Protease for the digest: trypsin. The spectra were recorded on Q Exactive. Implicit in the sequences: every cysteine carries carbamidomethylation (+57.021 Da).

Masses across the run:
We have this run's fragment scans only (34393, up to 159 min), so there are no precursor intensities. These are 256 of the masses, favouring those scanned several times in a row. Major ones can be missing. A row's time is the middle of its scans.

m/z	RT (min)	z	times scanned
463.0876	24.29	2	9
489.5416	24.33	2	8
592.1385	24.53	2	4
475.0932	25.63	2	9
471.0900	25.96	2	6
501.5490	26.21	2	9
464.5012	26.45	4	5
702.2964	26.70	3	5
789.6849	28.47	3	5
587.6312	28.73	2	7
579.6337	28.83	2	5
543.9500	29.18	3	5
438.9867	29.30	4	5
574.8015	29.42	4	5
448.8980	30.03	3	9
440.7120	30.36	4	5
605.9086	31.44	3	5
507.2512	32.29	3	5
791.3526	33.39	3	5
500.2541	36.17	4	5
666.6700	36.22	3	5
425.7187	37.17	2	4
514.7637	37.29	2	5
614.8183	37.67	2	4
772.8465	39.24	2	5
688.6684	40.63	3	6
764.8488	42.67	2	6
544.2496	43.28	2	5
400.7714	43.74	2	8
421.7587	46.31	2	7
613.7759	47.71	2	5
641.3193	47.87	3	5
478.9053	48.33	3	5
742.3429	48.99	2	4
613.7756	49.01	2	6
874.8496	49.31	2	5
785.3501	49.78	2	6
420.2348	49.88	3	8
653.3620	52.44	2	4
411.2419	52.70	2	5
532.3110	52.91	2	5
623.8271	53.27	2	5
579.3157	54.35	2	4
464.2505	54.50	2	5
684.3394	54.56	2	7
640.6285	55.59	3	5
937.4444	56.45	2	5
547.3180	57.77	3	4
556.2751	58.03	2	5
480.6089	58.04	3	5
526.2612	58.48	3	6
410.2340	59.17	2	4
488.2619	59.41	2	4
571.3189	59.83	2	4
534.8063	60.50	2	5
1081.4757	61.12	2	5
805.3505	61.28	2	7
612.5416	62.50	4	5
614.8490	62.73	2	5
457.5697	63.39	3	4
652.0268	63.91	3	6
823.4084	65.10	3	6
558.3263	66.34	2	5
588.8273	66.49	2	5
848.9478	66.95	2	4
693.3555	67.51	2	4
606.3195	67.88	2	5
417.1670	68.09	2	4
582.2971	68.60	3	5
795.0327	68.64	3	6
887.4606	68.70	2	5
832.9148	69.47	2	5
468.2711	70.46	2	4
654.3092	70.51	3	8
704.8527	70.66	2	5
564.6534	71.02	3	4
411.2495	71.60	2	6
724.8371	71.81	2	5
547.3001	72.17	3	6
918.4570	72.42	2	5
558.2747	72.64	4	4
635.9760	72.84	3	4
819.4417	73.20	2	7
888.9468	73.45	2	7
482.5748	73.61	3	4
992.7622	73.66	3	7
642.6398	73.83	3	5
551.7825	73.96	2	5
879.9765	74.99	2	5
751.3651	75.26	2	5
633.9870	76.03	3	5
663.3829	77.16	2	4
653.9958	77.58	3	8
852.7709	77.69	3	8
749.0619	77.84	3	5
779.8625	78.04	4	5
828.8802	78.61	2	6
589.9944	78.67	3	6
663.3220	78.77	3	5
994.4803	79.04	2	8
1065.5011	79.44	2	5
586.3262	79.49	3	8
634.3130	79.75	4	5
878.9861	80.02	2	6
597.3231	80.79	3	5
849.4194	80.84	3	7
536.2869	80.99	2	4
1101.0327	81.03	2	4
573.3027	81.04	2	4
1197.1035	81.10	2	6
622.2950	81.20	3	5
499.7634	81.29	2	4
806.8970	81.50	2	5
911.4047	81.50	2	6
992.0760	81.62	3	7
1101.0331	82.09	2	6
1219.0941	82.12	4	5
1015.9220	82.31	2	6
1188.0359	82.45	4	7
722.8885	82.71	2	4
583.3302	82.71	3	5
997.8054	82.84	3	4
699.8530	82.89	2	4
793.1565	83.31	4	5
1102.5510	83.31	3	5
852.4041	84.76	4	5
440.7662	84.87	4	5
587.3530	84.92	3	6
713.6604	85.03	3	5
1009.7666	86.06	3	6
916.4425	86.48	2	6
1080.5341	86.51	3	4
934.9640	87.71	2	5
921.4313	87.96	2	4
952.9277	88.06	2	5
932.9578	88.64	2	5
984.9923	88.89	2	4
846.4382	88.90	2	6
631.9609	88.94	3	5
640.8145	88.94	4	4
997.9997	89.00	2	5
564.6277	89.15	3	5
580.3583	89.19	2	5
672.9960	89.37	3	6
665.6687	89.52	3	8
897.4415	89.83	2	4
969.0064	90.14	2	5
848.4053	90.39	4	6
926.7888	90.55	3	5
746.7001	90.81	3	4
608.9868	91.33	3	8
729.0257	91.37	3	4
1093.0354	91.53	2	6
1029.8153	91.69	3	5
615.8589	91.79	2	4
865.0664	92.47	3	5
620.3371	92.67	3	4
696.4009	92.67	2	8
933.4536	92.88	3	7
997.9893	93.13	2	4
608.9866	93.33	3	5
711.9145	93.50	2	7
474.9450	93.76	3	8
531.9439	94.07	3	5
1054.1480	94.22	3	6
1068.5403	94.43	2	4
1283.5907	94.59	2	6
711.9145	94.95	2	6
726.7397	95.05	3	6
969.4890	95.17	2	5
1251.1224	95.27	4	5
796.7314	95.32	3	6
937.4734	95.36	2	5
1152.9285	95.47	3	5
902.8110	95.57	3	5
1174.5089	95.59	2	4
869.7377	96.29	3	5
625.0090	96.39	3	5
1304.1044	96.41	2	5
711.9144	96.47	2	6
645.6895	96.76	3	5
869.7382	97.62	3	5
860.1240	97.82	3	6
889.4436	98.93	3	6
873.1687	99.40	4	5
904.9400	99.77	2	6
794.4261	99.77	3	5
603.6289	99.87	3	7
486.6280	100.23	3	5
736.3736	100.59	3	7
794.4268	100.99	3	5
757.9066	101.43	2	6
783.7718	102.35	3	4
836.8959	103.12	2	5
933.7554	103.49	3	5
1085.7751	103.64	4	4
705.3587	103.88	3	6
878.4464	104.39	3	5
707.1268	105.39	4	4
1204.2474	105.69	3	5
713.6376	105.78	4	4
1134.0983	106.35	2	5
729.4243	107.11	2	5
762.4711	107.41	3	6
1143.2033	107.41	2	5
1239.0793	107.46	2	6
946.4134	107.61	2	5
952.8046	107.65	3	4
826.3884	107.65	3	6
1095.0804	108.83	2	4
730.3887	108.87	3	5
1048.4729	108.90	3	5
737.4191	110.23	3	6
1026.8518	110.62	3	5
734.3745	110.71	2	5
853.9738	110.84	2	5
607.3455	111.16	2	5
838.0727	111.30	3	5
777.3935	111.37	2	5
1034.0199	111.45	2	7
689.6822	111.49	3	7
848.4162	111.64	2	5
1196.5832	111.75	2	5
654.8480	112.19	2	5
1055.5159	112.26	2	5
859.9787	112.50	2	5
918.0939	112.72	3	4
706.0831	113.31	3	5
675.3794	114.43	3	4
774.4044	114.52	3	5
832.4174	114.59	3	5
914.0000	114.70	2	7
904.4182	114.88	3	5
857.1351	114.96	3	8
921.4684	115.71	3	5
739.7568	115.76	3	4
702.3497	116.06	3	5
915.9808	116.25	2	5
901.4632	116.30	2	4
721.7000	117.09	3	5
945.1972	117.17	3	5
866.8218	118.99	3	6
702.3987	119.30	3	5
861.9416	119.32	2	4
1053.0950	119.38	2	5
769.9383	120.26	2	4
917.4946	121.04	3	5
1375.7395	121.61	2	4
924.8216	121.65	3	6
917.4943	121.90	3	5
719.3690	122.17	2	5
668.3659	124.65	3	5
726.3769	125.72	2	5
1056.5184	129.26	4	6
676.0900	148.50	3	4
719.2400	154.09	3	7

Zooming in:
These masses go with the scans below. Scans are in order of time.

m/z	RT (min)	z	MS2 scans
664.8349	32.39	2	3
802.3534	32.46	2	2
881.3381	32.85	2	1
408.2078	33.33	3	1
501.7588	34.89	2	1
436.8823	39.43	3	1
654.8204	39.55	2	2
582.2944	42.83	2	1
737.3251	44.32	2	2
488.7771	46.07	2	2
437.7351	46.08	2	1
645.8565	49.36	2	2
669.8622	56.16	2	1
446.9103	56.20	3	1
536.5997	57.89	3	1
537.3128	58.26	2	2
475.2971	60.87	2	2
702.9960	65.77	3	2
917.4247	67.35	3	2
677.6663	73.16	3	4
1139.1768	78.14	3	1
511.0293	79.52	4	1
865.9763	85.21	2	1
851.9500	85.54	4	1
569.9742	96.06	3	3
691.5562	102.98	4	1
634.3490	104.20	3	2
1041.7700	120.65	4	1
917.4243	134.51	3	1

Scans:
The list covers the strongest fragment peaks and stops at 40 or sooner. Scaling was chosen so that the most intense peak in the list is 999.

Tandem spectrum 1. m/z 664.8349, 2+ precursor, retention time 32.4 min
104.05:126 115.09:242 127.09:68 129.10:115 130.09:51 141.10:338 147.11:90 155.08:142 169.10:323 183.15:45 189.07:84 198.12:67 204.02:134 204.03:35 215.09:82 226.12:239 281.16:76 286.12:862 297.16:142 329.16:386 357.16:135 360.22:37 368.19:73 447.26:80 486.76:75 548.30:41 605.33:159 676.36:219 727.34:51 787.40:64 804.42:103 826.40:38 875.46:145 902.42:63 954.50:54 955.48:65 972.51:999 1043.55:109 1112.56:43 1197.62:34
Fragment ions: 104.05 immonium M | 127.09 int GP-CO | 129.10 y1-H2O | 130.09 y1-NH3 | 141.10 int PA-CO | 147.11 y1 | 155.08 int GP | 169.10 int PA | 189.07 b2 | 226.12 int GPA | 286.12 b3 | 297.16 int PAQ | 329.16 a4 | 357.16 b4 | 360.22 y3 | 368.19 int APAQ | 447.26 y4 | 486.76 y10++ | 548.30 y5 | 605.33 y6 | 676.36 y7 | 787.40 y8-NH3 | 804.42 y8 | 875.46 y9 | 954.50 y10-H2O | 955.48 y10-NH3 | 972.51 y10 | 1043.55 y11 | 1197.62 y13
Possible peptides: {"MGPAPAQAGTSNVK": "99%"}

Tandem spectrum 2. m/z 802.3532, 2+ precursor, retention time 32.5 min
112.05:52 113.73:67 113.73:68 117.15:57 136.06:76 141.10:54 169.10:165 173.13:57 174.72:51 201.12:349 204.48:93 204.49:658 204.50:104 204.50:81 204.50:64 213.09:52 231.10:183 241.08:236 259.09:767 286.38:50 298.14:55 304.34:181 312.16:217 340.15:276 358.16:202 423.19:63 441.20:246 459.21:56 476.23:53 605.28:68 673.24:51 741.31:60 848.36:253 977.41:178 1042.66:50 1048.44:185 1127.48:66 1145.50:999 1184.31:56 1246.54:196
Fragment ions: 141.10 int PA-CO | 169.10 int PA | 173.13 int VT-CO | 201.12 int VT | 231.10 a2 | 241.08 b2-H2O | 259.09 b2 | 298.14 int PAE | 340.15 b3-H2O | 358.16 b3 | 441.20 b4-H2O | 459.21 b4 | 476.23 y4 | 605.28 y5 | 848.36 y8 | 977.41 y9 | 1048.44 y10 | 1127.48 y11-H2O | 1145.50 y11 | 1246.54 y12
Possible peptides: {"EEVTPAEGGEEAEEK": "99%"}

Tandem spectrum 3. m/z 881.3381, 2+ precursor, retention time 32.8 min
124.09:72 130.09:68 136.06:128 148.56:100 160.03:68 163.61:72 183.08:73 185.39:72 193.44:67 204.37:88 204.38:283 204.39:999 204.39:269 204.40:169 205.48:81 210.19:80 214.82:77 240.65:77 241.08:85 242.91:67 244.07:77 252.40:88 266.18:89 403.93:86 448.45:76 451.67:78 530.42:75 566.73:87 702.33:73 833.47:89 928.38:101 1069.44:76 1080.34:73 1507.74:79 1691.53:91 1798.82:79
Fragment ions: no assignments
Possible peptides: unidentified

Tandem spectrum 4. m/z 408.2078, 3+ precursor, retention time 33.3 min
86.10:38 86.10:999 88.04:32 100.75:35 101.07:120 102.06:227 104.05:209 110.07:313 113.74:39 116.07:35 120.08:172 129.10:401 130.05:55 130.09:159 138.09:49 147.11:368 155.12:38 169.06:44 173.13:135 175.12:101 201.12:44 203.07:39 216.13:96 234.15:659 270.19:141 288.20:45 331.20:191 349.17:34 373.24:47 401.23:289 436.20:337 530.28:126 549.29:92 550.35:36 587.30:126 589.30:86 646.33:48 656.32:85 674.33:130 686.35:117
Fragment ions: no assignments
Possible peptides: no peptide assigned

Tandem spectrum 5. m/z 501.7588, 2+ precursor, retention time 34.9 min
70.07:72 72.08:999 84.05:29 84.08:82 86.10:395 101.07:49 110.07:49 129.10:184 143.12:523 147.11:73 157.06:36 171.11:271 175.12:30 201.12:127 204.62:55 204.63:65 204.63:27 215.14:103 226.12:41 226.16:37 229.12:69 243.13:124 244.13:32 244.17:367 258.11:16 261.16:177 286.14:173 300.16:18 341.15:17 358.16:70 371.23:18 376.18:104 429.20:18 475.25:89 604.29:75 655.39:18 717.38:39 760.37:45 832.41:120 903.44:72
Fragment ions: 72.08 immonium V | 84.05 immonium E-H2O | 84.08 immonium K-NH3 | 86.10 immonium L/I | 129.10 y1-H2O | 143.12 a2 | 147.11 y1 | 171.11 b2 | 201.12 int DI-CO | 215.14 int IE-CO | 229.12 int DI | 243.13 int IE | 244.13 y2-NH3 | 261.16 y2 | 286.14 b3 | 300.16 int ADI | 358.16 int DIE | 376.18 y3 | 429.20 int ADIE | 475.25 y4 | 604.29 y5 | 717.38 y6 | 832.41 y7 | 903.44 y8
Possible peptides: {"VADIEVDNK": "99%"}

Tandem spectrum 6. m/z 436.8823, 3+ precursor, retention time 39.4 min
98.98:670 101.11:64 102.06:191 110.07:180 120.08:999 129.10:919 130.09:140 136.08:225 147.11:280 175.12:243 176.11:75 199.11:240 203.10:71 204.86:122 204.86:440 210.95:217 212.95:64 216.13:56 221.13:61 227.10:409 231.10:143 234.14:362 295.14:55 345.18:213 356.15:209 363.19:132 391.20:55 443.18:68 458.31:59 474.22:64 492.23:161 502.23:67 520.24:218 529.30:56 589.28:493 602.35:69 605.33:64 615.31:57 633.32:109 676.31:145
Fragment ions: 101.11 a1 | 102.06 immonium E | 120.08 immonium F | 129.10 y1-H2O | 130.09 y1-NH3 | 147.11 y1 | 199.11 int PE-CO | 216.13 y2-H2O | 227.10 int PE | 234.14 y2 | 295.14 y5++ | 345.18 y3-H2O | 356.15 int PEE | 363.19 y3 | 391.20 b3 | 443.18 int SPEE | 474.22 y4-H2O | 492.23 y4 | 502.23 b4-H2O | 520.24 b4 | 589.28 y5 | 605.33 a5 | 615.31 b5-H2O | 633.32 b5 | 676.31 y6
Possible peptides: {"KFDELSPEESK": "99%"}

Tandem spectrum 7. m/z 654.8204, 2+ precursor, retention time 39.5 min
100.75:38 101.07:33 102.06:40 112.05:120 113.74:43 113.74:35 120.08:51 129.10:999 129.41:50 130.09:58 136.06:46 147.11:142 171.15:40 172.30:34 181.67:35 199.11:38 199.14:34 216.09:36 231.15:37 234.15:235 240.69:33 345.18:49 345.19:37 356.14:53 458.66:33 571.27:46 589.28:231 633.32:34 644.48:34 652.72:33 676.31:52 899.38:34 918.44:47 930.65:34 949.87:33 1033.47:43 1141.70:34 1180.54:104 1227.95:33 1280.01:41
The same neutral mass as scan 6, at another charge and at about the same time. The peaks in common include that scan's b5, y1, y2, y5 and y6.
Fragment ions: 102.06 immonium E | 120.08 immonium F | 129.10 y1-H2O | 130.09 y1-NH3 | 147.11 y1 | 234.15 y2 | 345.18 y3-H2O | 356.14 int PEE | 571.27 y5-H2O | 589.28 y5 | 633.32 b5 | 676.31 y6 | 918.44 y8 | 1033.47 y9 | 1180.54 y10
Possible peptides: {"KFDELSPEESK": "99%"}

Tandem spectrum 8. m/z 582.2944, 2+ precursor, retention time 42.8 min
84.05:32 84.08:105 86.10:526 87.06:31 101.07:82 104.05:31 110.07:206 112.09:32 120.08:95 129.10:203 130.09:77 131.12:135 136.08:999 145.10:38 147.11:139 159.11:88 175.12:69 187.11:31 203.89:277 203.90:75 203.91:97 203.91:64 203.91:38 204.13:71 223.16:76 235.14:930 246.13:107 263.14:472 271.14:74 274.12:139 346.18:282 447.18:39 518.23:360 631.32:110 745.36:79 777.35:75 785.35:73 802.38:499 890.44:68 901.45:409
Fragment ions: 86.10 immonium L/I | 87.06 immonium N | 112.09 immonium R-NH3 | 136.08 immonium Y | 175.12 y1 | 235.14 a2 | 263.14 b2 | 271.14 int VGN | 346.18 y3 | 518.23 y5 | 631.32 y6 | 745.36 y7 | 785.35 y8-NH3 | 802.38 y8 | 901.45 y9
Possible peptides: {"VYVGNLGDNGR": "99%"}

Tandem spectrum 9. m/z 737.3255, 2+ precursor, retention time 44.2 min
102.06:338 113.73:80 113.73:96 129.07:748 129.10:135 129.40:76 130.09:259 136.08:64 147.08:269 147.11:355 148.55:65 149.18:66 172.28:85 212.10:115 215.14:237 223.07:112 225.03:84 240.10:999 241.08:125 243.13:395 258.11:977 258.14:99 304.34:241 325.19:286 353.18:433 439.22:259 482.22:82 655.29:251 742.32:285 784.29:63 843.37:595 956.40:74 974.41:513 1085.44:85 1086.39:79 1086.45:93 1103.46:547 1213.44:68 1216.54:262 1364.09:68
Fragment ions: 102.06 a1 | 129.10 y1-H2O | 130.09 y1-NH3 | 136.08 immonium Y | 147.11 y1 | 215.14 int IE-CO | 240.10 b2-H2O | 241.08 b2-NH3 | 243.13 int IE | 258.11 b2 | 258.14 y2-H2O | 353.18 b3-H2O | 439.22 y3 | 482.22 b4-H2O | 655.29 y5 | 742.32 y6 | 843.37 y7 | 956.40 y8-H2O | 974.41 y8 | 1085.44 y9-H2O | 1086.45 y9-H2O M+1 | 1103.46 y9 | 1216.54 y10
Possible peptides: {"EQIEMTSSEYEK": "99%"}

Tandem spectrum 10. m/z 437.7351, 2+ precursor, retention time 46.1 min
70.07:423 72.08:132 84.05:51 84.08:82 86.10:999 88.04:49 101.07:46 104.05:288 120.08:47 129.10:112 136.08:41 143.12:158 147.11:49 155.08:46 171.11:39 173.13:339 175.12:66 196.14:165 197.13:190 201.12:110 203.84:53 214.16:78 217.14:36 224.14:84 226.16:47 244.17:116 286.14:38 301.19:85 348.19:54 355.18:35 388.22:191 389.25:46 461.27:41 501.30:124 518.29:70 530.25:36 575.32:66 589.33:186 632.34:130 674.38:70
Fragment ions: 84.05 immonium E-H2O | 86.10 immonium L/I | 88.04 a1 | 175.12 y1 | 286.14 b3 | 389.25 y3 | 518.29 y4 | 589.33 y5
Possible peptides: {"DGLAETLR": "98%"}
Probable second peptide in the scan: QLMLSGPK (2+), giving 147.11 y1 | 244.17 y2 | 301.19 y3 | 388.22 y4 | 501.30 y5 | 632.34 y6

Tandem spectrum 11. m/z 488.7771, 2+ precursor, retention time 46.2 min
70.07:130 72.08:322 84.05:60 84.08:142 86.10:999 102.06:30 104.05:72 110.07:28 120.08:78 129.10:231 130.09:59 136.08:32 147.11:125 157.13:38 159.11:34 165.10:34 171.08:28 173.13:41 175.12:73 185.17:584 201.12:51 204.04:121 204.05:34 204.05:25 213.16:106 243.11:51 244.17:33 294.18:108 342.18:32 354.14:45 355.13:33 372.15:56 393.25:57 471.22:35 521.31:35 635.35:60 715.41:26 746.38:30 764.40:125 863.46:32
Fragment ions: 72.08 immonium V | 84.05 immonium E-H2O | 84.08 immonium K-NH3 | 86.10 immonium L/I | 102.06 immonium E | 120.08 immonium F | 129.10 y1-H2O | 130.09 y1-NH3 | 147.11 y1 | 185.17 a2 | 213.16 b2 | 243.11 int NGA | 294.18 y2 | 342.18 int NGAV | 372.15 int ENGA | 393.25 y3 | 521.31 y5 | 635.35 y6 | 746.38 y7-H2O | 764.40 y7 | 863.46 y8
Possible peptides: {"LVENGAVFK": "99%"}

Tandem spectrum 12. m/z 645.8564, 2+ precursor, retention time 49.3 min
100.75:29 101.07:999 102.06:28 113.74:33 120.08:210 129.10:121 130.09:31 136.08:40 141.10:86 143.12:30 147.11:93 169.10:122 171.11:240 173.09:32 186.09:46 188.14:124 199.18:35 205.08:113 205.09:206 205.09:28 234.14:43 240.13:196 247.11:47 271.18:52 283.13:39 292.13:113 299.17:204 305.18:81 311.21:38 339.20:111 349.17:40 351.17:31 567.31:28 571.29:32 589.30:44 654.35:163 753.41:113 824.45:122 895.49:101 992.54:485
Fragment ions: 101.07 immonium Q | 129.10 y1-H2O | 130.09 y1-NH3 | 136.08 immonium Y | 143.12 a2 | 147.11 y1 | 171.11 b2 | 234.14 y2 | 240.13 int PAA | 271.18 a3 | 299.17 b3 | 305.18 y3 | 339.20 int PAAV | 567.31 y5 | 589.30 int PAAVSY | 654.35 y6 | 753.41 y7 | 824.45 y8 | 895.49 y9 | 992.54 y10
Possible peptides: {"IGQPAAVSYVASK": "99%"}

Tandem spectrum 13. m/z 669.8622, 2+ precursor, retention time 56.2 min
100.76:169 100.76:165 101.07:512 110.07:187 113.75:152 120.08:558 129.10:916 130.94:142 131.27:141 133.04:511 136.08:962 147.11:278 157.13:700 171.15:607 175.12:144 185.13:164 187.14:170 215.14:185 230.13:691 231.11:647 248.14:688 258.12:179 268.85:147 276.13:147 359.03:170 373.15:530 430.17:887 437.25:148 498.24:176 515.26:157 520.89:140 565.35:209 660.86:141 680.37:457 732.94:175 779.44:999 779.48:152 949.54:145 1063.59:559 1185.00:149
Fragment ions: 101.07 a1 | 120.08 immonium F | 129.10 y1-H2O | 136.08 immonium Y | 147.11 y1 | 248.14 a2 | 258.12 b2-H2O | 276.13 b2 | 373.15 b3-NH3 | 430.17 b4-NH3 | 565.35 y4 | 660.86 parent-H2O++ | 680.37 y5 | 779.44 y6 | 949.54 y8 | 1063.59 y9
Possible peptides: {"QFNGIVDVYRK": "99%"}

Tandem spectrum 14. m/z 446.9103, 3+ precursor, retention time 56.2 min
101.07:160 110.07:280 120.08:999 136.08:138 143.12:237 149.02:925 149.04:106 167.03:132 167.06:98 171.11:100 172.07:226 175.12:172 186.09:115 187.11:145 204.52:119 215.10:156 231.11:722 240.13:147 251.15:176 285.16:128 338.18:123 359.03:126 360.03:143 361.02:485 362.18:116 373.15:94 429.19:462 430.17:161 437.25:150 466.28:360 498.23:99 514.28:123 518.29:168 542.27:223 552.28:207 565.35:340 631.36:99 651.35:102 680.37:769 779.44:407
The same neutral mass as scan 13, at another charge and at about the same time. The peaks in common include scan 13's y4, y5 and y6.
Fragment ions: 101.07 a1 | 120.08 immonium F | 136.08 immonium Y | 143.12 int GI-CO | 171.11 int GI | 172.07 int NG | 187.11 int VD-CO | 215.10 int VD | 285.16 int NGI | 362.18 a3 | 373.15 b3-NH3 | 429.19 b4-H2O | 430.17 b4-NH3 | 466.28 y3 | 542.27 b5-H2O | 565.35 y4 | 680.37 y5 | 779.44 y6
Possible peptides: {"QFNGIVDVYRK": "90%"}

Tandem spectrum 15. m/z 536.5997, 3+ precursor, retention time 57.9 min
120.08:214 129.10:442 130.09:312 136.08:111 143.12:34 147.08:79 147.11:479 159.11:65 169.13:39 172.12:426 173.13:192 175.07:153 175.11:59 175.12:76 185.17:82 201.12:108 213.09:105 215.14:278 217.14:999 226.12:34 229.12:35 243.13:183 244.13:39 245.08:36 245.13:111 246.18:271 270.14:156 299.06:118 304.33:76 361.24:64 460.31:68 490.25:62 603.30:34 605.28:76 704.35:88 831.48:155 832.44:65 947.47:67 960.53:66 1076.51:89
Fragment ions: 129.10 y1-H2O | 130.09 y1-NH3 | 147.08 int SS-CO | 147.11 y1 | 173.13 int LS-CO | 175.07 int SS | 201.12 int LS | 217.14 a2 | 229.12 int EV | 244.13 int DK | 245.08 int ED | 245.13 b2 | 246.18 y2 | 490.25 y4 | 605.28 y5 | 704.35 y6 | 832.44 y7 | 947.47 y8 | 1076.51 y9
Possible peptides: {"MLSSLEDKVDDEVK": "99%"}
Probable second peptide in the scan: IEEEIVTLK (2+), giving 243.13 b2 | 361.24 y3 | 460.31 y4 | 831.48 y7 | 960.53 y8

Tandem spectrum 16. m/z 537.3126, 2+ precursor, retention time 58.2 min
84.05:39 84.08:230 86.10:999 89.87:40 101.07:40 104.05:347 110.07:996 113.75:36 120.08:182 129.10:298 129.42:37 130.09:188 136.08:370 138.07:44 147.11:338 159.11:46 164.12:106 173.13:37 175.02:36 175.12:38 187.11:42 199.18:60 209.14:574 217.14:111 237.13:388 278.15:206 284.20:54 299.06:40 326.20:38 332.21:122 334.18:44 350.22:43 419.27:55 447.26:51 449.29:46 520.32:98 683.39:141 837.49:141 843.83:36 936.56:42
Fragment ions: 84.08 immonium K-NH3 | 86.10 immonium L/I | 104.05 immonium M | 110.07 immonium H | 129.10 y1-H2O | 130.09 y1-NH3 | 136.08 immonium Y | 147.11 y1 | 209.14 a2 | 237.13 b2 | 278.15 y2 | 284.20 int LVA | 332.21 b3-H2O | 334.18 int VAY | 350.22 b3 | 447.26 int LVAY | 449.29 b4 | 520.32 b5 | 683.39 b6 | 837.49 y7 | 936.56 y8
Possible peptides: {"HVLVAYIMK": "99%"}

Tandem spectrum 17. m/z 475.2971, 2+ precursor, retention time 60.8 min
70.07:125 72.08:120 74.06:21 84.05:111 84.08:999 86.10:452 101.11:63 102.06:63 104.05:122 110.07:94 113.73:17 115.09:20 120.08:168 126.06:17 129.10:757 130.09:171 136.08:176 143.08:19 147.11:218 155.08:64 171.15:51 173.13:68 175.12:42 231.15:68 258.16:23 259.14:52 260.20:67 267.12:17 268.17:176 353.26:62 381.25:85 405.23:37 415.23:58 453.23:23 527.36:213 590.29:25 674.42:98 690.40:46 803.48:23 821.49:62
Fragment ions: 70.07 immonium P | 84.08 immonium K-NH3 | 86.10 immonium L/I | 101.11 a1 | 120.08 immonium F | 129.10 y1-H2O | 130.09 y1-NH3 | 147.11 y1 | 258.16 b2-H2O | 259.14 b2-NH3 | 260.20 y2 | 268.17 int PGL | 381.25 int PGLI | 405.23 b3-H2O | 415.23 int FPGL | 527.36 y5 | 674.42 y6 | 690.40 b6 | 803.48 b7 | 821.49 y7
Possible peptides: {"KFFPGLIK": "99%"}

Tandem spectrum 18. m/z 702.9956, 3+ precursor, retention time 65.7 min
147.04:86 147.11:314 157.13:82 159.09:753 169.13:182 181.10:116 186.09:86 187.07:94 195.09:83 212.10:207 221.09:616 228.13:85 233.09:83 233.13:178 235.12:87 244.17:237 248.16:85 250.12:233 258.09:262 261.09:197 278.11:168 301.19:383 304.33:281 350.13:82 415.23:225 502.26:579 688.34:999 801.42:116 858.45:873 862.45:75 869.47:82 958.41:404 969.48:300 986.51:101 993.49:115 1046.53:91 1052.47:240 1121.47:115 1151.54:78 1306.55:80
Fragment ions: 147.11 y1 | 159.09 immonium W | 186.09 int QG | 187.07 int GE | 195.09 int HG | 221.09 b2 | 244.17 y2 | 301.19 y3 | 350.13 b3 | 415.23 y4 | 502.26 y5 | 688.34 y6 | 801.42 y7 | 858.45 y8 | 958.41 b9 | 969.48 y9-NH3 | 986.51 y9 | 1121.47 b10 | 1306.55 b12
Possible peptides: {"YGEPVHGSMYQGLWSNGPK": "99%"}

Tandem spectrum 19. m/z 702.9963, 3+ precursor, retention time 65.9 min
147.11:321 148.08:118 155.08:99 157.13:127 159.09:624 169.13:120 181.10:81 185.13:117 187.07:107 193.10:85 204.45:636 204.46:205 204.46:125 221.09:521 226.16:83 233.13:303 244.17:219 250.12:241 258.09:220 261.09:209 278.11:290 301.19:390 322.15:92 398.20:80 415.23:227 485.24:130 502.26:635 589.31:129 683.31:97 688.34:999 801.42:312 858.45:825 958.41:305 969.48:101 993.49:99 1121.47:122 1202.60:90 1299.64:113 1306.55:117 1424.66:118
The same precursor as scan 18 and at about the same time. Recurring here: scan 18's y1, y2, y3, y4, y5, y6, y7 and y8.
Fragment ions: 147.11 y1 | 155.08 int GP | 159.09 immonium W | 187.07 int GE | 193.10 a2 | 221.09 b2 | 226.16 y2-H2O | 244.17 y2 | 301.19 y3 | 398.20 y4-NH3 | 415.23 y4 | 485.24 y5-NH3 | 502.26 y5 | 683.31 b6 | 688.34 y6 | 801.42 y7 | 858.45 y8 | 958.41 b9 | 969.48 y9-NH3 | 1121.47 b10 | 1306.55 b12 | 1424.66 y13
Possible peptides: {"YGEPVHGSMYQGLWSNGPK": "99%"}

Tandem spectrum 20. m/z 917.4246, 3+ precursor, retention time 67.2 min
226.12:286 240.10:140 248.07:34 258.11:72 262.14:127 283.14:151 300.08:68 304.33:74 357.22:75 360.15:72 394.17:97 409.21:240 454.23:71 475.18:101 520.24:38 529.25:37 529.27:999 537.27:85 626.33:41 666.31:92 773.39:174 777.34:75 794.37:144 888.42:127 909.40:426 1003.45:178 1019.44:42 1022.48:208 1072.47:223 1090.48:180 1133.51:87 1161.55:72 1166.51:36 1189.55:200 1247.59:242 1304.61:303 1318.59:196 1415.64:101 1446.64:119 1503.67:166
Fragment ions: 226.12 int PQ | 240.10 int EQ-H2O | 258.11 int EQ | 262.14 y2 | 283.14 int QGP | 357.22 b3 | 360.15 int DPF | 409.21 y3 | 454.23 int PQID | 475.18 int DPFD | 520.24 y4-NH3 | 529.27 b5 | 537.27 y4 | 626.33 b6 | 666.31 y5 | 773.39 b7 | 777.34 y6-NH3 | 794.37 y6 | 888.42 b8 | 909.40 y7 | 1003.45 b9 | 1022.48 y8 | 1072.47 b10-H2O | 1090.48 b10 | 1133.51 y9-NH3 | 1161.55 a11 | 1189.55 b11 | 1247.59 y10 | 1304.61 y11 | 1318.59 b12 | 1415.64 y12-NH3 | 1446.64 b13 | 1503.67 b14
Possible peptides: {"RTVGDPFDDSVEQGPQIDQEQFDK": "99%"}

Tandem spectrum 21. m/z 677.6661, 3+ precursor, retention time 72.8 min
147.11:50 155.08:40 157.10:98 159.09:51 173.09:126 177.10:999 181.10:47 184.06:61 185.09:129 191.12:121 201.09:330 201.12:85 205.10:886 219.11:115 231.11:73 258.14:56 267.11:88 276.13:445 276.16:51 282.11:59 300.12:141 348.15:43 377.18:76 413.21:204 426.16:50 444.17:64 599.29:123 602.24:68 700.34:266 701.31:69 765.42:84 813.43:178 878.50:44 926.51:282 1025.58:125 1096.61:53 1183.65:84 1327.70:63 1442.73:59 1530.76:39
Fragment ions: 147.11 y1 | 157.10 int PS-CO | 159.09 immonium W | 173.09 int AE-CO | 177.10 a2 | 185.09 int PS | 191.12 int FA-CO | 201.09 int AE | 205.10 b2 | 219.11 int FA | 258.14 y2-H2O | 267.11 int HE | 276.13 b3 | 276.16 y2 | 282.11 int PSD-H2O | 300.12 int PSD | 348.15 int FAE | 413.21 y3 | 444.17 int PSDGS | 599.29 y4 | 700.34 y5 | 813.43 y6 | 926.51 y7 | 1025.58 y8 | 1096.61 y9 | 1183.65 y10 | 1327.70 y12 | 1442.73 y13
Possible peptides: {"GFAEPSDGSSAVLLTWHEK": "99%"}

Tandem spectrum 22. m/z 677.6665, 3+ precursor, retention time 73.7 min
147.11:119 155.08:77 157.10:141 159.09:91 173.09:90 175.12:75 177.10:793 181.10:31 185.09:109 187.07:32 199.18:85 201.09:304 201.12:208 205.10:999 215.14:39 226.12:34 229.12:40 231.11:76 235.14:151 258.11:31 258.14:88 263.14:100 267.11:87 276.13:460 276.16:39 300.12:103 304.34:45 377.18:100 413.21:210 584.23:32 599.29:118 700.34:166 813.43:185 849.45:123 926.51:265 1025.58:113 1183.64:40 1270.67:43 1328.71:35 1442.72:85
Same precursor as scan 21. Shared peaks include scan 21's y3, y4, y5, y6, y7, y8, y10 and y13.
Fragment ions: 147.11 y1 | 157.10 int PS-CO | 159.09 immonium W | 173.09 int AE-CO | 177.10 a2 | 185.09 int PS | 201.09 int AE | 205.10 b2 | 215.14 int LT | 258.14 y2-H2O | 267.11 int HE | 276.13 b3 | 276.16 y2 | 300.12 int PSD | 413.21 y3 | 599.29 y4 | 700.34 y5 | 813.43 y6 | 926.51 y7 | 1025.58 y8 | 1183.64 y10 | 1270.67 y11 | 1442.72 y13
Possible peptides: {"GFAEPSDGSSAVLLTWHEK": "99%"}

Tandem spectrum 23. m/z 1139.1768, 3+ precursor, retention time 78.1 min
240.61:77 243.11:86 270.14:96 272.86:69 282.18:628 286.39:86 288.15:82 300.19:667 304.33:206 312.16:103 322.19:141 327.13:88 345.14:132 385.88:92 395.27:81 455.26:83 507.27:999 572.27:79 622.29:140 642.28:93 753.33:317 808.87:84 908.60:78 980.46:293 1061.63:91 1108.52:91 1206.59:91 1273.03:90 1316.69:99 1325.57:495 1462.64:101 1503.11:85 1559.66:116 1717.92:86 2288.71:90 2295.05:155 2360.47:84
Fragment ions: 243.11 int QN | 270.14 int SLS-H2O | 282.18 b3-H2O | 288.15 int SLS | 300.19 b3 | 322.19 y2 | 327.13 int SEQ-H2O | 345.14 int SEQ | 395.27 b4-H2O | 455.26 int QNLV | 507.27 y4 | 622.29 y5 | 753.33 y6 | 980.46 y9 | 1108.52 y10 | 1273.03 y23++ | 1325.57 y12
Possible peptides: {"LVSLSEQNLVDCSASYGNH[Oxidation]GCQGGLMDNAFR": "90%"}

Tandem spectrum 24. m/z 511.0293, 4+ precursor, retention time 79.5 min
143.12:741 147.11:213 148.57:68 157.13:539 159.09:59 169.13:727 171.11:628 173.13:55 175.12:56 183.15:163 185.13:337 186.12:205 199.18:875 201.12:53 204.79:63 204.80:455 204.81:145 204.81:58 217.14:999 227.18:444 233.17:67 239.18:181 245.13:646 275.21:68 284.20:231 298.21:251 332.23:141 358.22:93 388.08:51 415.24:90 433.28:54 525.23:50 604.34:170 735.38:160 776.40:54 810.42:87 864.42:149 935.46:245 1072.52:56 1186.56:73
Fragment ions: 143.12 a2 | 147.11 y1 | 171.11 b2 | 275.21 y2 | 284.20 b3 | 298.21 int AIL | 332.23 y3 | 358.22 int ILM | 433.28 y4 | 604.34 y6 | 735.38 y7 | 864.42 y8 | 935.46 y9 | 1072.52 y10 | 1186.56 y11
Possible peptides: {"VAILMLLTNHAEMGNTGKK": "99%"}

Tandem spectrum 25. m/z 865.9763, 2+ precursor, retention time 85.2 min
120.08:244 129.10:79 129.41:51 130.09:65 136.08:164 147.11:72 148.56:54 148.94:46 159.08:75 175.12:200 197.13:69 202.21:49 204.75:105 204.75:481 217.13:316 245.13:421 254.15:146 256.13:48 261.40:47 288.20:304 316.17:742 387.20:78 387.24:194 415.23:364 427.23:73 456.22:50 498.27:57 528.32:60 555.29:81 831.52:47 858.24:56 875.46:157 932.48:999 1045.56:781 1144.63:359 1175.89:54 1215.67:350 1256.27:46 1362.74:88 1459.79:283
Fragment ions: 120.08 immonium F | 159.08 b2 | 175.12 y1 | 217.13 int PF-CO | 245.13 int PF | 254.15 b3-H2O | 288.20 y2 | 316.17 int PFA | 415.23 int PFAV | 498.27 b5-H2O | 528.32 int PFAVI | 875.46 y8 | 932.48 y9 | 1045.56 y10 | 1144.63 y11 | 1215.67 y12 | 1362.74 y13 | 1459.79 y14
Possible peptides: {"ASIPFAVIGSNSVAEIR": "99%"}

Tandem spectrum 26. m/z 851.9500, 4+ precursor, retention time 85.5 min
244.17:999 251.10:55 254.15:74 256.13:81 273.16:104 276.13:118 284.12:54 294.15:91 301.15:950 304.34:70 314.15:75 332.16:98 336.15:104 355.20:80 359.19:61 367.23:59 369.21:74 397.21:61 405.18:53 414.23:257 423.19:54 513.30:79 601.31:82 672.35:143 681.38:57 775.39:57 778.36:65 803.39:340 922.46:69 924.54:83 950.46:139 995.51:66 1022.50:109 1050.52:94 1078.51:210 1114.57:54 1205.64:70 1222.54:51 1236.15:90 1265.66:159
Fragment ions: 244.17 y2 | 251.10 int YS | 273.16 a3 | 284.12 b3-NH3 | 301.15 b3 | 336.15 int TAY | 355.20 int SPLG | 359.19 y3 | 397.21 b4-NH3 | 414.23 b4 | 423.19 int TAYS | 513.30 b5 | 681.38 int PLLLED | 924.54 y8 | 1265.66 y11
Possible peptides: {"SNVLVTAYSPLGSPDRPWAKPDEPLLLEDPK": "90%"}
Probable second peptide in the scan: FRAPEAMFQPSFLGMESAGIHETTYNSIM[Oxidation]K (4+), giving 294.15 y2 | 601.31 b5 | 672.35 b6 | 803.39 b7 | 950.46 b8 | 1078.51 b9

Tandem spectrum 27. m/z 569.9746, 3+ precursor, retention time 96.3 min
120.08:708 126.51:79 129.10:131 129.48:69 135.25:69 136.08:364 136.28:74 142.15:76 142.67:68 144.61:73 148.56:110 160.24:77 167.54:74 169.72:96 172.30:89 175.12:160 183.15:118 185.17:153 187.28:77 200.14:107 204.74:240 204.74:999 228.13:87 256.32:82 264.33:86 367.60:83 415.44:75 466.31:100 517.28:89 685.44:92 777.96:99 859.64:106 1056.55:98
Fragment ions: no assignments
Possible peptides: no peptide assigned

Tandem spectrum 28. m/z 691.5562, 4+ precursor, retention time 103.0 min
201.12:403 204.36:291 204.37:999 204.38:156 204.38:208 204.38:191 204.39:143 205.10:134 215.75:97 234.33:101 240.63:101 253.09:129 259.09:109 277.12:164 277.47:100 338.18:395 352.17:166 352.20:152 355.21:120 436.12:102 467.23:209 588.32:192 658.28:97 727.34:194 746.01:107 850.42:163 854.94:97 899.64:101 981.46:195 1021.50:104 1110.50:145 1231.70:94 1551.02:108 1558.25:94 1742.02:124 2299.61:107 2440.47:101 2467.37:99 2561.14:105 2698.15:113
Fragment ions: 338.18 y2 | 352.20 b3 | 467.23 b4 | 588.32 y4 | 727.34 b6 | 850.42 y6 | 981.46 y7 | 1110.50 y8
Possible peptides: {"TIHDPYYGDISDFEEMFDHIYR": "90%"}

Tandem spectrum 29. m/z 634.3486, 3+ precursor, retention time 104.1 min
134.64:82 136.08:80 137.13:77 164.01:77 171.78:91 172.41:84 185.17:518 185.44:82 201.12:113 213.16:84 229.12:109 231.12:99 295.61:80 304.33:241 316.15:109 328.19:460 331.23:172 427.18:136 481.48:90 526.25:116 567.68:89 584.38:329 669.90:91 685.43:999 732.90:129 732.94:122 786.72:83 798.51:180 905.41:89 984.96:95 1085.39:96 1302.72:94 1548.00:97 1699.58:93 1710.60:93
Fragment ions: 185.17 a2 | 201.12 y2-NH3 | 213.16 b2 | 229.12 int LD | 316.15 int DLS | 328.19 b3 | 331.23 y3 | 584.38 y6 | 685.43 y7 | 798.51 y8
Possible peptides: {"VLDLSEMSDLLTGPVIAK": "90%"}

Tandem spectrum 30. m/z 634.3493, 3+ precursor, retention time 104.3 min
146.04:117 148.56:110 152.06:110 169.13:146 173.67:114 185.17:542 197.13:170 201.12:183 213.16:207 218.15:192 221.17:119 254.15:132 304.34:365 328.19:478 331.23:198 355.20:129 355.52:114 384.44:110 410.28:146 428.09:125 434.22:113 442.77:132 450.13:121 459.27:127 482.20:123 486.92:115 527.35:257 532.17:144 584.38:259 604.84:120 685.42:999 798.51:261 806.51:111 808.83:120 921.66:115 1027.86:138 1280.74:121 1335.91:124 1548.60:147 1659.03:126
Same precursor as scan 29 and at about the same time. The peaks in common include scan 29's b2, b3, y3, y6, y7 and y8.
Fragment ions: 169.13 int PV-CO | 185.17 a2 | 197.13 int PV | 201.12 y2-NH3 | 213.16 b2 | 218.15 y2 | 254.15 int GPV | 328.19 b3 | 331.23 y3 | 355.20 int TGPV | 527.35 y5 | 584.38 y6 | 685.42 y7 | 798.51 y8
Possible peptides: {"VLDLSEMSDLLTGPVIAK": "90%"}

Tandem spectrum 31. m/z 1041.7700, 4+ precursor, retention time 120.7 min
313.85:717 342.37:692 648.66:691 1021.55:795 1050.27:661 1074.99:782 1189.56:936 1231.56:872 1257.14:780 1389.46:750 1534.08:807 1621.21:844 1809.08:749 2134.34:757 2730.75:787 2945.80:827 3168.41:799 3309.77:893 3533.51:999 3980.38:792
Fragment ions: 1021.55 y9 | 1189.56 y21++ | 1231.56 b12
Possible peptides: {"QVMDSGQLVSDALVVELIDDNLSKPECANGFLLDGFPR isolated at M+2": "45%"}

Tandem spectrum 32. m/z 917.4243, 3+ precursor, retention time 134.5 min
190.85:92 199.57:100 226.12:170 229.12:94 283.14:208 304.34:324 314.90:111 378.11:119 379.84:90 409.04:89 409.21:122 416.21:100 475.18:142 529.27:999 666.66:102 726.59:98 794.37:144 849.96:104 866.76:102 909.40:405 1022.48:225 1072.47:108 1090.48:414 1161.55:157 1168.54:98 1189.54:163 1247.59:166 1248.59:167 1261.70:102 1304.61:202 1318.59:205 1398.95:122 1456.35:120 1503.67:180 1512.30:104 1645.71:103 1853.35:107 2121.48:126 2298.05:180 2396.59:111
Same precursor as scan 20, but 67 min later. Shared peaks include that scan's b12, b14, y3, y6, y7, y8, y10 and y11.
Fragment ions: 226.12 int PQ | 229.12 int VE | 283.14 int QGP | 409.21 y3 | 475.18 int DPFD | 529.27 b5 | 794.37 y6 | 909.40 y7 | 1022.48 y8 | 1072.47 b10-H2O | 1090.48 b10 | 1161.55 a11 | 1189.54 b11 | 1247.59 y10 | 1248.59 y10 M+1 | 1304.61 y11 | 1318.59 b12 | 1503.67 b14
Possible peptides: {"RTVGDPFDDSVEQGPQIDQEQFDK": "90%"}

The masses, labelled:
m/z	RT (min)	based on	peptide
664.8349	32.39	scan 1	MGPAPAQAGTSNVK
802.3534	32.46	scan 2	EEVTPAEGGEEAEEK
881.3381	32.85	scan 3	unassigned
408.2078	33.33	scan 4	unassigned
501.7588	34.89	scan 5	VADIEVDNK
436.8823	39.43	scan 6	KFDELSPEESK
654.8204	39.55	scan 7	KFDELSPEESK
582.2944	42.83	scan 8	VYVGNLGDNGR
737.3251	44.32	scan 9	EQIEMTSSEYEK
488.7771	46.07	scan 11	LVENGAVFK
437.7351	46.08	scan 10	DGLAETLR
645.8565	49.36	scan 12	IGQPAAVSYVASK
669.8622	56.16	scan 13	QFNGIVDVYRK
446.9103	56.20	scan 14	QFNGIVDVYRK
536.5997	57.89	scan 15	MLSSLEDKVDDEVK
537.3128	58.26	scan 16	HVLVAYIMK
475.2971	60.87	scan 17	KFFPGLIK
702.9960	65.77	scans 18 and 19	YGEPVHGSMYQGLWSNGPK
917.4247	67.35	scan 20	RTVGDPFDDSVEQGPQIDQEQFDK
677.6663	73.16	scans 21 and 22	GFAEPSDGSSAVLLTWHEK
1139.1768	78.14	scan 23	LVSLSEQNLVDCSASYGNH[Oxidation]GCQGGLMDNAFR
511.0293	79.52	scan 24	VAILMLLTNHAEMGNTGKK
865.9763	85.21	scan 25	ASIPFAVIGSNSVAEIR
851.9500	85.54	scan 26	SNVLVTAYSPLGSPDRPWAKPDEPLLLEDPK
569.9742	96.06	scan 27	unassigned
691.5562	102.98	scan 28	TIHDPYYGDISDFEEMFDHIYR
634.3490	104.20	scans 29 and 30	VLDLSEMSDLLTGPVIAK
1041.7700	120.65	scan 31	QVMDSGQLVSDALVVELIDDNLSKPECANGFLLDGFPR isolated at M+2 (only a guess)
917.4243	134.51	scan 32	RTVGDPFDDSVEQGPQIDQEQFDK